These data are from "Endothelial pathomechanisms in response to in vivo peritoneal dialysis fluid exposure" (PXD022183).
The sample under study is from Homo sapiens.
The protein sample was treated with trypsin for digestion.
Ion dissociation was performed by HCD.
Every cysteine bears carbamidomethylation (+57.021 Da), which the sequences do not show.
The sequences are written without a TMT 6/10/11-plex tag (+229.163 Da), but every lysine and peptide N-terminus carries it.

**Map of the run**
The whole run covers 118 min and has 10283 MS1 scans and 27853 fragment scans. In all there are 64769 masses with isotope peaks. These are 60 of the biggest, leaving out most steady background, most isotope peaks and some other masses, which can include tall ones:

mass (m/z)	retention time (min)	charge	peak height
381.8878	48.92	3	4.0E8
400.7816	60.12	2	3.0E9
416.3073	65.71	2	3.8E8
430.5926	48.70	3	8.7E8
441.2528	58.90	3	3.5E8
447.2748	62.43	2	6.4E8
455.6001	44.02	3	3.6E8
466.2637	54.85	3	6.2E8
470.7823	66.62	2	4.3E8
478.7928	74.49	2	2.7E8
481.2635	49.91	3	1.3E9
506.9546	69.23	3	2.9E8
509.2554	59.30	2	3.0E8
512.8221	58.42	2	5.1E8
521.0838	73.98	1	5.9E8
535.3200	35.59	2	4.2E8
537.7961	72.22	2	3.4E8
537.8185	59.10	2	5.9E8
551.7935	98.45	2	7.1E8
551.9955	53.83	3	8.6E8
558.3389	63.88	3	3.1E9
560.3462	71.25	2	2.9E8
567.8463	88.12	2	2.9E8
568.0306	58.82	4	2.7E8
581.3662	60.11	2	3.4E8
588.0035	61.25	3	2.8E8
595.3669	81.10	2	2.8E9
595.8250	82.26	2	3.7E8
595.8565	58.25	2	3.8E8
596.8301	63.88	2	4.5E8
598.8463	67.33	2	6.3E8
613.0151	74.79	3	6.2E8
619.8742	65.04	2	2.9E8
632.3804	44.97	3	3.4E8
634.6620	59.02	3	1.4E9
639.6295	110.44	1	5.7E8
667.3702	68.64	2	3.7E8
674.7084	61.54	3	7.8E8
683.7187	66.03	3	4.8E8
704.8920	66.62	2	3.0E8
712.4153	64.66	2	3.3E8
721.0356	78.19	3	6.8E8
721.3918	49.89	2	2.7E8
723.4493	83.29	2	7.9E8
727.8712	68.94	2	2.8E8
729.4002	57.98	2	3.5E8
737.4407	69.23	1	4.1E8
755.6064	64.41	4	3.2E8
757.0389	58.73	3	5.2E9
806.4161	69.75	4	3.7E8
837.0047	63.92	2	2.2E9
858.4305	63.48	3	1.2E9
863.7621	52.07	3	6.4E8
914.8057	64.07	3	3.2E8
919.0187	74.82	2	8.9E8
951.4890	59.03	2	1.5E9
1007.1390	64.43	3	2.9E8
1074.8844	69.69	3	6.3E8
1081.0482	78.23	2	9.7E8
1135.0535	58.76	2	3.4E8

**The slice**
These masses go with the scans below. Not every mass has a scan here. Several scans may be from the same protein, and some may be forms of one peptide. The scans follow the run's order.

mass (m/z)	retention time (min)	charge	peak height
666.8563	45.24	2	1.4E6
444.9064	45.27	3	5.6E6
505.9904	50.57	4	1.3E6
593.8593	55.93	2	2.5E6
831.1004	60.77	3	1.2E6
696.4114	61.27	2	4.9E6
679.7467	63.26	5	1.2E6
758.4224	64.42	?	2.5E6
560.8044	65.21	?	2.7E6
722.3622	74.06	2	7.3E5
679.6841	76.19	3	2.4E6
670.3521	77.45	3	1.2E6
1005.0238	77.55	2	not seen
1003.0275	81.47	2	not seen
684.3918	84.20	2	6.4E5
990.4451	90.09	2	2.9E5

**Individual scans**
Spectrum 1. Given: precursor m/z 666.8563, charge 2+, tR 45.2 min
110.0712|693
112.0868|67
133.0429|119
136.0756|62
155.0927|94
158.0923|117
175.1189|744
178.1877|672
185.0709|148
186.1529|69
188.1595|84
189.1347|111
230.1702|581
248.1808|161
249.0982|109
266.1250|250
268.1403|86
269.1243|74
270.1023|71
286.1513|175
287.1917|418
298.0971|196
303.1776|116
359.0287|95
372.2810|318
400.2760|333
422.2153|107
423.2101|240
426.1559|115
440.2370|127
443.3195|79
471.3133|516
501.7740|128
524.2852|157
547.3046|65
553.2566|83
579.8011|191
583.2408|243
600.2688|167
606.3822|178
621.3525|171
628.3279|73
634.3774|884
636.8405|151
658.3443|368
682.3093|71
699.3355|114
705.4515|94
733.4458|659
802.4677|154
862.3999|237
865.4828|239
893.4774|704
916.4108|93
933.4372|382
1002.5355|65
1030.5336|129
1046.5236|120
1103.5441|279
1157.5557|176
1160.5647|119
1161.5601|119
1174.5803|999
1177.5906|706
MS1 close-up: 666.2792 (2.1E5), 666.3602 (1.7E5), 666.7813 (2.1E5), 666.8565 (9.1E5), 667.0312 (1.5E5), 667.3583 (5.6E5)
Peptide matches: {"GLAYVCHQR": "99%"}
From: Glutamine--tRNA ligase (QARS1, P47897)
Marked peaks: b4 = 634.3774 | y1 = 175.1189 | b6 = 893.4774 | Imm-H = 110.0712 | b5 = 733.4458 | tag ion = 230.1702 | b3 = 471.3133 | b1 = 287.1917 | y7 = 933.4372 | precursor-NH3(2+) = 658.3443 | b2 = 400.2760 | a2 = 372.2810 | int(HQ) = 266.1250 | y4-NH3 = 583.2408 | y3-NH3 = 423.2101 | a6 = 865.4828 | y6 = 862.3999 | int(CH) = 298.0971 | b8(2+) = 579.8011 | a4 = 606.3822 | y2-NH3 = 286.1513 | y4 = 600.2688 | b7 = 1030.5336 | y3 = 440.2370 | y8 = 1046.5236 | Imm-C(cam) = 133.0429 | y1-NH3 = 158.0923 | y2 = 303.1776 | int(CHQ) = 426.1559 | y5 = 699.3355 | a5 = 705.4515 | y7-NH3 = 916.4108 | a3 = 443.3195 | int(CH-CO) = 270.1023 | y5-NH3 = 682.3093 | Imm-R-NH3 = 112.0868 | a7 = 1002.5355 | Imm-Y = 136.0756

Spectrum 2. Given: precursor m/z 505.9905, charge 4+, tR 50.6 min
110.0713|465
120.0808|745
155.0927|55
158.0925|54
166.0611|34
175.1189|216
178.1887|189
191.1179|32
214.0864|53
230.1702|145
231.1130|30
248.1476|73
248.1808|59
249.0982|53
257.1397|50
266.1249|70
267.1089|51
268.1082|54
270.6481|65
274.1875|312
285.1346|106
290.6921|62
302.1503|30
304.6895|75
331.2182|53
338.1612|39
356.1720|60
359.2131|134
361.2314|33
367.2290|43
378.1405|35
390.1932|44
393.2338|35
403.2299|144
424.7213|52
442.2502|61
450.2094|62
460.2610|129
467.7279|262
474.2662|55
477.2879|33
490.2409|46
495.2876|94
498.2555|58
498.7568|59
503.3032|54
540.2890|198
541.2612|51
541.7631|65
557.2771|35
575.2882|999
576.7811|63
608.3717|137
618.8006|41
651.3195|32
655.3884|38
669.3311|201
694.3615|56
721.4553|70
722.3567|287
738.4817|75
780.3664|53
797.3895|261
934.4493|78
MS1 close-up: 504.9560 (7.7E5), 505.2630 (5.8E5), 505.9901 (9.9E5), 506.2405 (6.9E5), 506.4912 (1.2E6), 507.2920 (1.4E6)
Peptide matches: {"ETDFM(ox)AFHQEHEVR": "99%"}
From: SUN domain-containing protein 1 (SUN1, O94901)
Marked peaks: b3 = 575.2882 | Imm-F = 120.0808 | Imm-H = 110.0713 | y2 = 274.1875 | b4 = 722.3567 | y7(2+) = 467.7279 | y6 = 797.3895 | y1 = 175.1189 | y5 = 669.3311 | y4 = 540.2890 | tag ion = 230.1702 | y3 = 403.2299 | b1 = 359.2131 | b2 = 460.2610 | int(FH) = 285.1346 | y7 = 934.4493 | int(HQ) = 266.1249 | y4(2+) = 270.6481 | y8(2+) 13C = 541.7631 | y9(2+) = 576.7811 | b2-H2O = 442.2502 | int(AFH) = 356.1720 | a4 = 694.3615 | y1-NH3 = 158.0925 | a1 = 331.2182 | int(EH-H2O) = 249.0982 | y6-NH3 = 780.3664 | int(EH) = 267.1089 | y8(2+) = 541.2612 | int(FH-CO) = 257.1397 | y6-H2O(2+) = 390.1932 | b3-H2O = 557.2771 | y5-H2O = 651.3195

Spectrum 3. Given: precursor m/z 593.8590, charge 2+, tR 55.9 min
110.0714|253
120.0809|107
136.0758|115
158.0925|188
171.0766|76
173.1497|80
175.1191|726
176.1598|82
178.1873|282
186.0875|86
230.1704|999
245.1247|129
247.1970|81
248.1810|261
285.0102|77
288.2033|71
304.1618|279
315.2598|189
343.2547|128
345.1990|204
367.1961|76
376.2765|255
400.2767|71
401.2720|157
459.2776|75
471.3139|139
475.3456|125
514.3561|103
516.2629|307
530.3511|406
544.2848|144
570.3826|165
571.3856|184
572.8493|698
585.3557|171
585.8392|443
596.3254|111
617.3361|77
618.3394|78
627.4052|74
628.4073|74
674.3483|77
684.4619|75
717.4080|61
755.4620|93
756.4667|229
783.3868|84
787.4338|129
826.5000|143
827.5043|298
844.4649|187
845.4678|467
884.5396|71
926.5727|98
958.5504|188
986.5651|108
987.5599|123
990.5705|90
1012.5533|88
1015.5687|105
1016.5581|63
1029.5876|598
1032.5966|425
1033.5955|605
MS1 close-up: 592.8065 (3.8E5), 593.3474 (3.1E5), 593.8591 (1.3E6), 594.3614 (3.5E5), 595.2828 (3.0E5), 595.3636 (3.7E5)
Peptide matches: {"IGAVGQAVSR": "99%"}
From: SUN domain-containing protein 1 (SUN1, O94901)
Marked peaks: tag ion = 230.1704 | y1 = 175.1191 | a1 = 315.2598 | y1-NH3 = 158.0925 | y9 = 844.4649 | b4 = 570.3826 | b7 = 826.5000 | b3 = 471.3139 | y2-NH3 = 245.1247 | b1 = 343.2547 | b6 = 755.4620 | y6 = 617.3361 | b5 = 627.4052 | b2 = 400.2767

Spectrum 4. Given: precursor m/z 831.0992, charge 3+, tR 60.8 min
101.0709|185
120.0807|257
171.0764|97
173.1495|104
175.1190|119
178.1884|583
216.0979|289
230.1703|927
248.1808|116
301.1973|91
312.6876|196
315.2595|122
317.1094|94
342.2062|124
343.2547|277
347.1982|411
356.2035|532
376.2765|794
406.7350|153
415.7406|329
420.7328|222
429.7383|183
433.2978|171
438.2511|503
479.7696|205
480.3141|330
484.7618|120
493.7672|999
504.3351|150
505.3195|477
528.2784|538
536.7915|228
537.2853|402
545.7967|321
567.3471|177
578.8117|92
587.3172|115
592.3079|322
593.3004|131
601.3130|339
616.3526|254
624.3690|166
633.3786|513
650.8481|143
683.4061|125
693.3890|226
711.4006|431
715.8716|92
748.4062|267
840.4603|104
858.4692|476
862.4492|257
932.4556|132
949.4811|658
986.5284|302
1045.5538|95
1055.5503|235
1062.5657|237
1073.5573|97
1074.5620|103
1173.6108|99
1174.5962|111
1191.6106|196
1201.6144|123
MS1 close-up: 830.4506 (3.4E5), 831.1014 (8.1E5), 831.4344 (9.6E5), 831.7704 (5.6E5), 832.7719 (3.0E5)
Peptide matches: {"IHSGSFQSQVELSNDQEK": "99%"}
From: Apolipoprotein B-100 (APOB, P04114)
Marked peaks: b7(2+) = 493.7672 | tag ion = 230.1703 | y1 = 376.2765 | y6 = 949.4811 | b8-H2O(2+) = 528.2784 | b5(2+) = 356.2035 | y3 = 633.3786 | y2 = 505.3195 | b6 = 858.4692 | b5 = 711.4006 | b5-H2O(2+) = 347.1982 | b8(2+) = 537.2853 | b9(2+) = 601.3130 | b2 = 480.3141 | b9-H2O(2+) = 592.3079 | b7 = 986.5284 | int(QS) = 216.0979 | b1 = 343.2547 | y4 = 748.4062 | Imm-F = 120.0807 | y5 = 862.4492 | y3-NH3 = 616.3526 | y7 = 1062.5657 | b8-H2O = 1055.5503 | b5-H2O = 693.3890 | b6-H2O(2+) = 420.7328 | y8 = 1191.6106 | b4(2+) = 312.6876 | Imm-Q = 101.0709 | b6(2+) = 429.7383 | b3 = 567.3471 | b4 = 624.3690 | b10(2+) = 650.8481 | y6-NH3 = 932.4556 | a5 = 683.4061 | int(VEL) = 342.2062 | b9 = 1201.6144 | a1 = 315.2595 | b7-H2O(2+) = 484.7618 | b6-H2O = 840.4603 | b8 13C = 1074.5620 | b8 = 1073.5573 | int(SND) = 317.1094

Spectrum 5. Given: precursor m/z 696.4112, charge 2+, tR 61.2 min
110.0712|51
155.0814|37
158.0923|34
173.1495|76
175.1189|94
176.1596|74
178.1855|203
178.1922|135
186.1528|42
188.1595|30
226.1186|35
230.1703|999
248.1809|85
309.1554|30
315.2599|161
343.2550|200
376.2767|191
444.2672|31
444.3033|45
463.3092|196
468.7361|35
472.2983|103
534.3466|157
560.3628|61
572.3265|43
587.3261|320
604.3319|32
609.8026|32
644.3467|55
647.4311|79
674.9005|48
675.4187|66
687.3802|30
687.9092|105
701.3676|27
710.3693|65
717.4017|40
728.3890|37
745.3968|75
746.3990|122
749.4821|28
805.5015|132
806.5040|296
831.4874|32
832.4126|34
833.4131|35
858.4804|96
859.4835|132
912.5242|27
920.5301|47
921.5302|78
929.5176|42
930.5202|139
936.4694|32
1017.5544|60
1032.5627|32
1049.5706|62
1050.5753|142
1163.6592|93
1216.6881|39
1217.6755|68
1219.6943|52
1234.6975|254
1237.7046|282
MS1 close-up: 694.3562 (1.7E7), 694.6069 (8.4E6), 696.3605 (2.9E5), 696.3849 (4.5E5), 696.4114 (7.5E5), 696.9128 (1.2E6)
Peptide matches: {"IEDGTLASK": "99%"}
From: Apolipoprotein B-100 (APOB, P04114)
Marked peaks: tag ion = 230.1703 | b3 = 587.3261 | b1 = 343.2550 | y2 = 463.3092 | y1 = 376.2767 | a1 = 315.2599 | y3 = 534.3466 | y6 = 805.5015 | b2 = 472.2983 | b6 = 858.4804 | y4 = 647.4311 | b5 = 745.3968 | y8 = 1049.5706 | b4 = 644.3467 | y7 = 920.5301 | a2 = 444.3033 | b7 = 929.5176 | a5 = 717.4017

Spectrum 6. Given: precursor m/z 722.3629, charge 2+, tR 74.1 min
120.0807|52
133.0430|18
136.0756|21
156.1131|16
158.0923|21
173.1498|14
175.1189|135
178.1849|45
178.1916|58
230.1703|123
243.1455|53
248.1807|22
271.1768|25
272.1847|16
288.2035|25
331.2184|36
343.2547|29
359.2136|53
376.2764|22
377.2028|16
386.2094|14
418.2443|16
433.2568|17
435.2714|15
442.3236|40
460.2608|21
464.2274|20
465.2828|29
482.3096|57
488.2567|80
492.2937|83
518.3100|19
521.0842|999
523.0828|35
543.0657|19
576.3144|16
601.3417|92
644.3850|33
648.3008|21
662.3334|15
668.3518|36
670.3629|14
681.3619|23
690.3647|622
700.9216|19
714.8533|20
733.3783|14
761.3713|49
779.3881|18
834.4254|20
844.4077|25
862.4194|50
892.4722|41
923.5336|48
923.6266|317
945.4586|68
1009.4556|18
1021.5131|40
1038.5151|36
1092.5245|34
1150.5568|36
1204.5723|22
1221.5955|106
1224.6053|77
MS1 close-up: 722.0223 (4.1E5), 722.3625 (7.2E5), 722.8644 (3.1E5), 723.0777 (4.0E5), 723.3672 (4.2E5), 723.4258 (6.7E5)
Peptide matches: {"EELCTM(ox)FIR": "99%"}
From: Apolipoprotein B-100 (APOB, P04114)
Marked peaks: precursor-CH4SO(2+) = 690.3647 | y1 = 175.1189 | tag ion = 230.1703 | b3 = 601.3417 | b2 = 488.2567 | b6-CH4SO = 945.4586 | b1 = 359.2136 | Imm-F = 120.0807 | b5 = 862.4194 | b4 = 761.3713 | y7-CH4SO = 892.4722 | y8-CH4SO = 1021.5131 | a1 = 331.2184 | b7-CH4SO = 1092.5245 | y2 = 288.2035 | y2-NH3 = 271.1768 | b5-H2O = 844.4077 | y1-NH3 = 158.0923 | a2 = 460.2608 | a5 = 834.4254 | y4-CH4SO = 518.3100 | Imm-C(cam) = 133.0430 | b6 = 1009.4556 | y6-CH4SO = 779.3881 | y3-NH3 = 418.2443 | y3 = 435.2714 | a4 = 733.3783

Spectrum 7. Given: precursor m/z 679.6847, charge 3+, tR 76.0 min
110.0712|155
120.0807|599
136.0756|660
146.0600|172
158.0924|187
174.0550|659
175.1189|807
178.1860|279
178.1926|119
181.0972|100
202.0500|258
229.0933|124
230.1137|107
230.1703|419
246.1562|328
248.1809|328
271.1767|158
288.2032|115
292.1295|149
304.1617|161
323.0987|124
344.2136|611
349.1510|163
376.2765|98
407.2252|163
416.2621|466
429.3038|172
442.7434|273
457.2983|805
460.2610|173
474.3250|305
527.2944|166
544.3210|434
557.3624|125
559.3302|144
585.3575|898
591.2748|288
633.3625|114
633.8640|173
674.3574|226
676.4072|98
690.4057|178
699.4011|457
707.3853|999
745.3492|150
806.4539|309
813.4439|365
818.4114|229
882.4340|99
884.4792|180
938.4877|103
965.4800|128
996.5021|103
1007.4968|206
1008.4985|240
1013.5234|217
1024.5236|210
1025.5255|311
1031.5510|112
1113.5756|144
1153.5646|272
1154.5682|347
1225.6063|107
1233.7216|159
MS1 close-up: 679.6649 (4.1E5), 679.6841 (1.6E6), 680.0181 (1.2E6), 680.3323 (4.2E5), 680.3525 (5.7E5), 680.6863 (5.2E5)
Peptide matches: {"NLQNNAEW(diox)VYQGAIR": "90%"}
From: Apolipoprotein B-100 (APOB, P04114)
Marked peaks: y6 = 707.3853 | b3 = 585.3575 | y1 = 175.1189 | b2 = 457.2983 | Imm-Y = 136.0756 | b1 = 344.2136 | y4 = 416.2621 | b4 = 699.4011 | y5 = 544.3210 | tag ion = 230.1703 | b5 = 813.4439 | y9 13C = 1154.5682 | y7 = 806.4539 | y9 = 1153.5646 | y8-NH3 13C = 1008.4985 | b7 = 1013.5234 | y8 = 1024.5236 | y8-NH3 = 1007.4968 | y1-NH3 = 158.0924 | b6 = 884.4792 | a2 = 429.3038 | y5-NH3 = 527.2944 | int(YQG) = 349.1510 | y2-NH3 = 271.1767 | int(YQ) = 292.1295 | a3 = 557.3624 | int(NN) = 229.0933 | y2 = 288.2032 | b7-NH3 = 996.5021

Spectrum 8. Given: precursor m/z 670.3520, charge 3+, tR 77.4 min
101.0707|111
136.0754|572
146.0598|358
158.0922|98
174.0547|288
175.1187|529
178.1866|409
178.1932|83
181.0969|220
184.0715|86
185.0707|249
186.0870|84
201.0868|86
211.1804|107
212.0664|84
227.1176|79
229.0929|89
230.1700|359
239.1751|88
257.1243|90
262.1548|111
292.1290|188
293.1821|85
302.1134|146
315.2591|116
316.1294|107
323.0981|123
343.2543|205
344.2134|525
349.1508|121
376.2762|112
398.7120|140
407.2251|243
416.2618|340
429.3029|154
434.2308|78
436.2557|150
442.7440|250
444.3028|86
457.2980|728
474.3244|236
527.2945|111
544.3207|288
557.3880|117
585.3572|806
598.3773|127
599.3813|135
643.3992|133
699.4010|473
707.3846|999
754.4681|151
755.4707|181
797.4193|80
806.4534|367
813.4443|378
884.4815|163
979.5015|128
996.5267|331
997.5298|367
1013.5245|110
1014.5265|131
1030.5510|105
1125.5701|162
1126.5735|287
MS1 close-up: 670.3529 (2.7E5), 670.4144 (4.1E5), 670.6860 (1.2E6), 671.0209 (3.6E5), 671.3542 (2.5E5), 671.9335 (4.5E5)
Relative to scan 7, the neutral mass is about 28.00 Da lighter. Shared peaks include scan 7's b5, b6, b7, y1, y4, y5, y6 and y7. Moved by the same mass: that scan's y8 to 996.5267, y9 to 1125.5701.
Peptide matches: {"NLQNNAEW(kyn)VYQGAIR": "90%"}
From: Apolipoprotein B-100 (APOB, P04114)
Marked peaks: y6 = 707.3846 | b3 = 585.3572 | b2 = 457.2980 | Imm-Y = 136.0754 | y1 = 175.1187 | b1 = 344.2134 | b4 = 699.4010 | b5 = 813.4443 | y8 13C = 997.5298 | y7 = 806.4534 | tag ion = 230.1700 | y4 = 416.2618 | y8 = 996.5267 | y5 = 544.3207 | int(YQ) = 292.1290 | b6 = 884.4815 | y9 = 1125.5701 | a2 = 429.3029 | b7 13C = 1014.5265 | y8-NH3 = 979.5015 | int(YQG) = 349.1508 | y5-NH3 = 527.2945 | Imm-Q = 101.0707 | b7 = 1013.5245 | y1-NH3 = 158.0922 | int(QGA) = 257.1243 | int(NN) = 229.0929 | int(AE) = 201.0868 | int(NA) = 186.0870

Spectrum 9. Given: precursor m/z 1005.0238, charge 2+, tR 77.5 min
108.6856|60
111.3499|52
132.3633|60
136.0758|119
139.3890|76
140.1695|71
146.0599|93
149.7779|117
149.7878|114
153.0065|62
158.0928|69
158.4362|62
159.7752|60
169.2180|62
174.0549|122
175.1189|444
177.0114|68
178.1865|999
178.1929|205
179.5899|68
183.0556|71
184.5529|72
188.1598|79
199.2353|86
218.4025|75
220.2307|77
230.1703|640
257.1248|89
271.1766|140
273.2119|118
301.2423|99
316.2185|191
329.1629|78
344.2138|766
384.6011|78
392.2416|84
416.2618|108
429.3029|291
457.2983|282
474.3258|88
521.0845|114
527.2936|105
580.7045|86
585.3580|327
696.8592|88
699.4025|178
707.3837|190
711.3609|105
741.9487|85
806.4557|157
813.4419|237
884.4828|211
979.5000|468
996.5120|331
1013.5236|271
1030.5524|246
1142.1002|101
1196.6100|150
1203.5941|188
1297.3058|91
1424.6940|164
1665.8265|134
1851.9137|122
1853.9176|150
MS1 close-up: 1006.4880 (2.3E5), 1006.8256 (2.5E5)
Same neutral mass as scan 8, in a different charge state and at about the same time. Recurring here: that scan's b4, b5, b6, b7, y1, y4, y6 and y7.
Peptide matches: {"NLQNNAEW(kyn)VYQGAIR": "90%"}
From: Apolipoprotein B-100 (APOB, P04114)
Marked peaks: b1 = 344.2138 | tag ion = 230.1703 | y8-NH3 = 979.5000 | y1 = 175.1189 | b3 = 585.3580 | a2 = 429.3029 | b2 = 457.2983 | b7 = 1013.5236 | b5 = 813.4419 | b6 = 884.4828 | a1 = 316.2185 | y6 = 707.3837 | b8 = 1203.5941 | b4 = 699.4025 | y12 = 1424.6940 | y7 = 806.4557 | y10 = 1196.6100 | y2-NH3 = 271.1766 | y14 = 1665.8265 | Imm-Y = 136.0758 | y4 = 416.2618 | y5-NH3 = 527.2936 | int(QGA) = 257.1248 | y1-NH3 = 158.0928

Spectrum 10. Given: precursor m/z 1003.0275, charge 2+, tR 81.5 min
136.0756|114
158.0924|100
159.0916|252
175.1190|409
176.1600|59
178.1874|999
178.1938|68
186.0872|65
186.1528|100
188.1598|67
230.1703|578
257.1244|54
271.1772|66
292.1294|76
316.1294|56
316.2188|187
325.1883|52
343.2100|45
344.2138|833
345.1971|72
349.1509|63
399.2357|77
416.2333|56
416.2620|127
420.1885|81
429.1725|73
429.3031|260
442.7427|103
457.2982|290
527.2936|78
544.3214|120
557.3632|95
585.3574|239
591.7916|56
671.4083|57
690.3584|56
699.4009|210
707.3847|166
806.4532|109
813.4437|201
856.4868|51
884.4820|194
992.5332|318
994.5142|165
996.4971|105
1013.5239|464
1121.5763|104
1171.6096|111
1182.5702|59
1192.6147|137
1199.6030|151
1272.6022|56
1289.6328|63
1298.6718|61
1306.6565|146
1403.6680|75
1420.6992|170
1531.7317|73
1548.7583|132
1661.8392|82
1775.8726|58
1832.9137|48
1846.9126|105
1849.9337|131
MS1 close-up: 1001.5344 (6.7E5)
Relative to scan 9, this peptide measures about 3.99 Da lighter. Recurring here: scan 9's b4, b5, b6, b7, y1, y4, y6 and y7. Moved by the same mass: scan 9's b8 to 1199.6030, y10 to 1192.6147, y12 to 1420.6992, y14 to 1661.8392.
Peptide matches: {"NLQNNAEWVYQGAIR": "99%"}
From: Apolipoprotein B-100 (APOB, P04114)
Marked peaks: b1 = 344.2138 | tag ion = 230.1703 | b7 = 1013.5239 | y1 = 175.1190 | y8 = 992.5332 | b2 = 457.2982 | a2 = 429.3031 | Imm-W = 159.0916 | b3 = 585.3574 | b4 = 699.4009 | b5 = 813.4437 | b6 = 884.4820 | a1 = 316.2188 | y12 = 1420.6992 | y6 = 707.3847 | precursor-NH3(2+) = 994.5142 | b8 = 1199.6030 | y11 = 1306.6565 | y10 = 1192.6147 | y13 = 1548.7583 | y4 = 416.2620 | y5 = 544.3214 | Imm-Y = 136.0756 | a8 = 1171.6096 | y7 = 806.4532 | b7-NH3 = 996.4971 | y9 = 1121.5763 | y1-NH3 = 158.0924 | a3 = 557.3632 | y14 = 1661.8392 | int(YQGA) = 420.1885 | y5-NH3 = 527.2936 | y4-NH3 = 399.2357 | int(YQ) = 292.1294 | y12-NH3 = 1403.6680 | y13-NH3 = 1531.7317 | int(NNAE) = 429.1725 | y2-NH3 = 271.1772 | int(NA) = 186.0872 | int(YQG) = 349.1509 | y11-NH3 = 1289.6328 | b9 = 1298.6718 | b8-NH3 = 1182.5702 | a4 = 671.4083 | int(EW) = 316.1294 | y6-NH3 = 690.3584 | int(QGA) = 257.1244 | a6 = 856.4868

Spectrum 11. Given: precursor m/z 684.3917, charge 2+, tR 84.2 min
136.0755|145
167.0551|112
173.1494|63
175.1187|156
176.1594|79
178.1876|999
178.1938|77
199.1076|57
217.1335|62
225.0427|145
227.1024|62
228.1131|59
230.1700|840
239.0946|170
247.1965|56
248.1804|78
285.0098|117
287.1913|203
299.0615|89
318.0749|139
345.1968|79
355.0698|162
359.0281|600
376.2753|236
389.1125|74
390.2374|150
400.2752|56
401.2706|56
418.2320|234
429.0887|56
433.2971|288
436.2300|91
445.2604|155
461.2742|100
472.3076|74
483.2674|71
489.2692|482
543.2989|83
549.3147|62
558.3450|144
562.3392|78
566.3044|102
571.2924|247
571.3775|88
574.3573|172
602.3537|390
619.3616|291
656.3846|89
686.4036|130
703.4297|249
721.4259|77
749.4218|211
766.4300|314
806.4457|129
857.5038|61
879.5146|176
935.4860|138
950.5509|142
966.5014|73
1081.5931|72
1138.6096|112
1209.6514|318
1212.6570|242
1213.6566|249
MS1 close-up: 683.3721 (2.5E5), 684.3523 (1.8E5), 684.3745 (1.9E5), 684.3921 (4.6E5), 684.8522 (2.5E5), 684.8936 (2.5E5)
Peptide matches: {"GMALFGEGK": "99%"}
From: Apolipoprotein B-100 (APOB, P04114)
Marked peaks: tag ion = 230.1700 | b3 = 489.2692 | b4 = 602.3537 | y5 = 766.4300 | y4 = 619.3616 | y2 = 433.2971 | y1 = 376.2753 | b2 = 418.2320 | b5 = 749.4218 | b1 = 287.1913 | y6 = 879.5146 | a4 = 574.3573 | a2 = 390.2374 | y7 = 950.5509 | b7 = 935.4860 | b6 = 806.4457 | a3 = 461.2742 | y3 = 562.3392 | a5 = 721.4259 | y8 = 1081.5931

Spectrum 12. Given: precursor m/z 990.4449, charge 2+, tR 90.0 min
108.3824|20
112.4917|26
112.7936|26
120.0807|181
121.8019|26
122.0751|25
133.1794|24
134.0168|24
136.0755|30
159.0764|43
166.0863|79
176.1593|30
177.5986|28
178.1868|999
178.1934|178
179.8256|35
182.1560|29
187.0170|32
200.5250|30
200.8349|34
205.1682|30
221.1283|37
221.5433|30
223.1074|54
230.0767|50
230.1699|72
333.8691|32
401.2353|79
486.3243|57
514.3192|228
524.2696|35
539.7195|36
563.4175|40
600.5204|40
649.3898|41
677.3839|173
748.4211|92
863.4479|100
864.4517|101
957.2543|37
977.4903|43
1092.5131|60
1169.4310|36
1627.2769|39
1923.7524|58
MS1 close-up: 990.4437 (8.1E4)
Peptide matches: {"NGLYADNDNDSTFTGF": "99%"}
From: Adiponectin (ADIPOQ, Q15848)
Marked peaks: b3 = 514.3192 | Imm-F = 120.0807 | b4 = 677.3839 | b6 13C = 864.4517 | b6 = 863.4479 | b5 = 748.4211 | y1 = 166.0863 | b2 = 401.2353 | tag ion = 230.1699 | b8 = 1092.5131 | a3 = 486.3243 | y2 = 223.1074 | b7 = 977.4903 | a4 = 649.3898 | Imm-Y = 136.0755

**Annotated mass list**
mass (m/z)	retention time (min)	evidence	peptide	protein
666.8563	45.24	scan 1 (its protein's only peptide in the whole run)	GLAYVCHQR	QARS1 (rests on one peptide)
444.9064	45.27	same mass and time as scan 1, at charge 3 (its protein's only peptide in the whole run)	GLAYVCHQR	QARS1 (rests on one peptide)
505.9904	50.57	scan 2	ETDFM(ox)AFHQEHEVR	SUN1
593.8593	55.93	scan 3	IGAVGQAVSR	SUN1
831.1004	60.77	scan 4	IHSGSFQSQVELSNDQEK	APOB
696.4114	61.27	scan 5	IEDGTLASK	APOB
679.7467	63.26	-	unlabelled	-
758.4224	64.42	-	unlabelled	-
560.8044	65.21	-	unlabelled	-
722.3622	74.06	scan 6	EELCTM(ox)FIR	APOB
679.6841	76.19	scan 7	NLQNNAEW(diox)VYQGAIR	APOB
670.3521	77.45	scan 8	NLQNNAEW(kyn)VYQGAIR	APOB
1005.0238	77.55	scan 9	NLQNNAEW(kyn)VYQGAIR	APOB
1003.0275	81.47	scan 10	NLQNNAEWVYQGAIR	APOB
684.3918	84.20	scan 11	GMALFGEGK	APOB
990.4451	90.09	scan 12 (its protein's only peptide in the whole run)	NGLYADNDNDSTFTGF	ADIPOQ (rests on one peptide)

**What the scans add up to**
- Scans 2 and 3: 2 peptides of SUN domain-containing protein 1 (SUN1, O94901). These scans cover residues 230-239 and 421-434 of its 785 residues.
- Scans 4, 5, 6, 7, 8, 9, 10 and 11: 5 peptides of Apolipoprotein B-100 (APOB, P04114). These scans cover residues 3006-3014, 3639-3656, 3936-3944, 4107-4121 and 4214-4222 of its 4563 residues.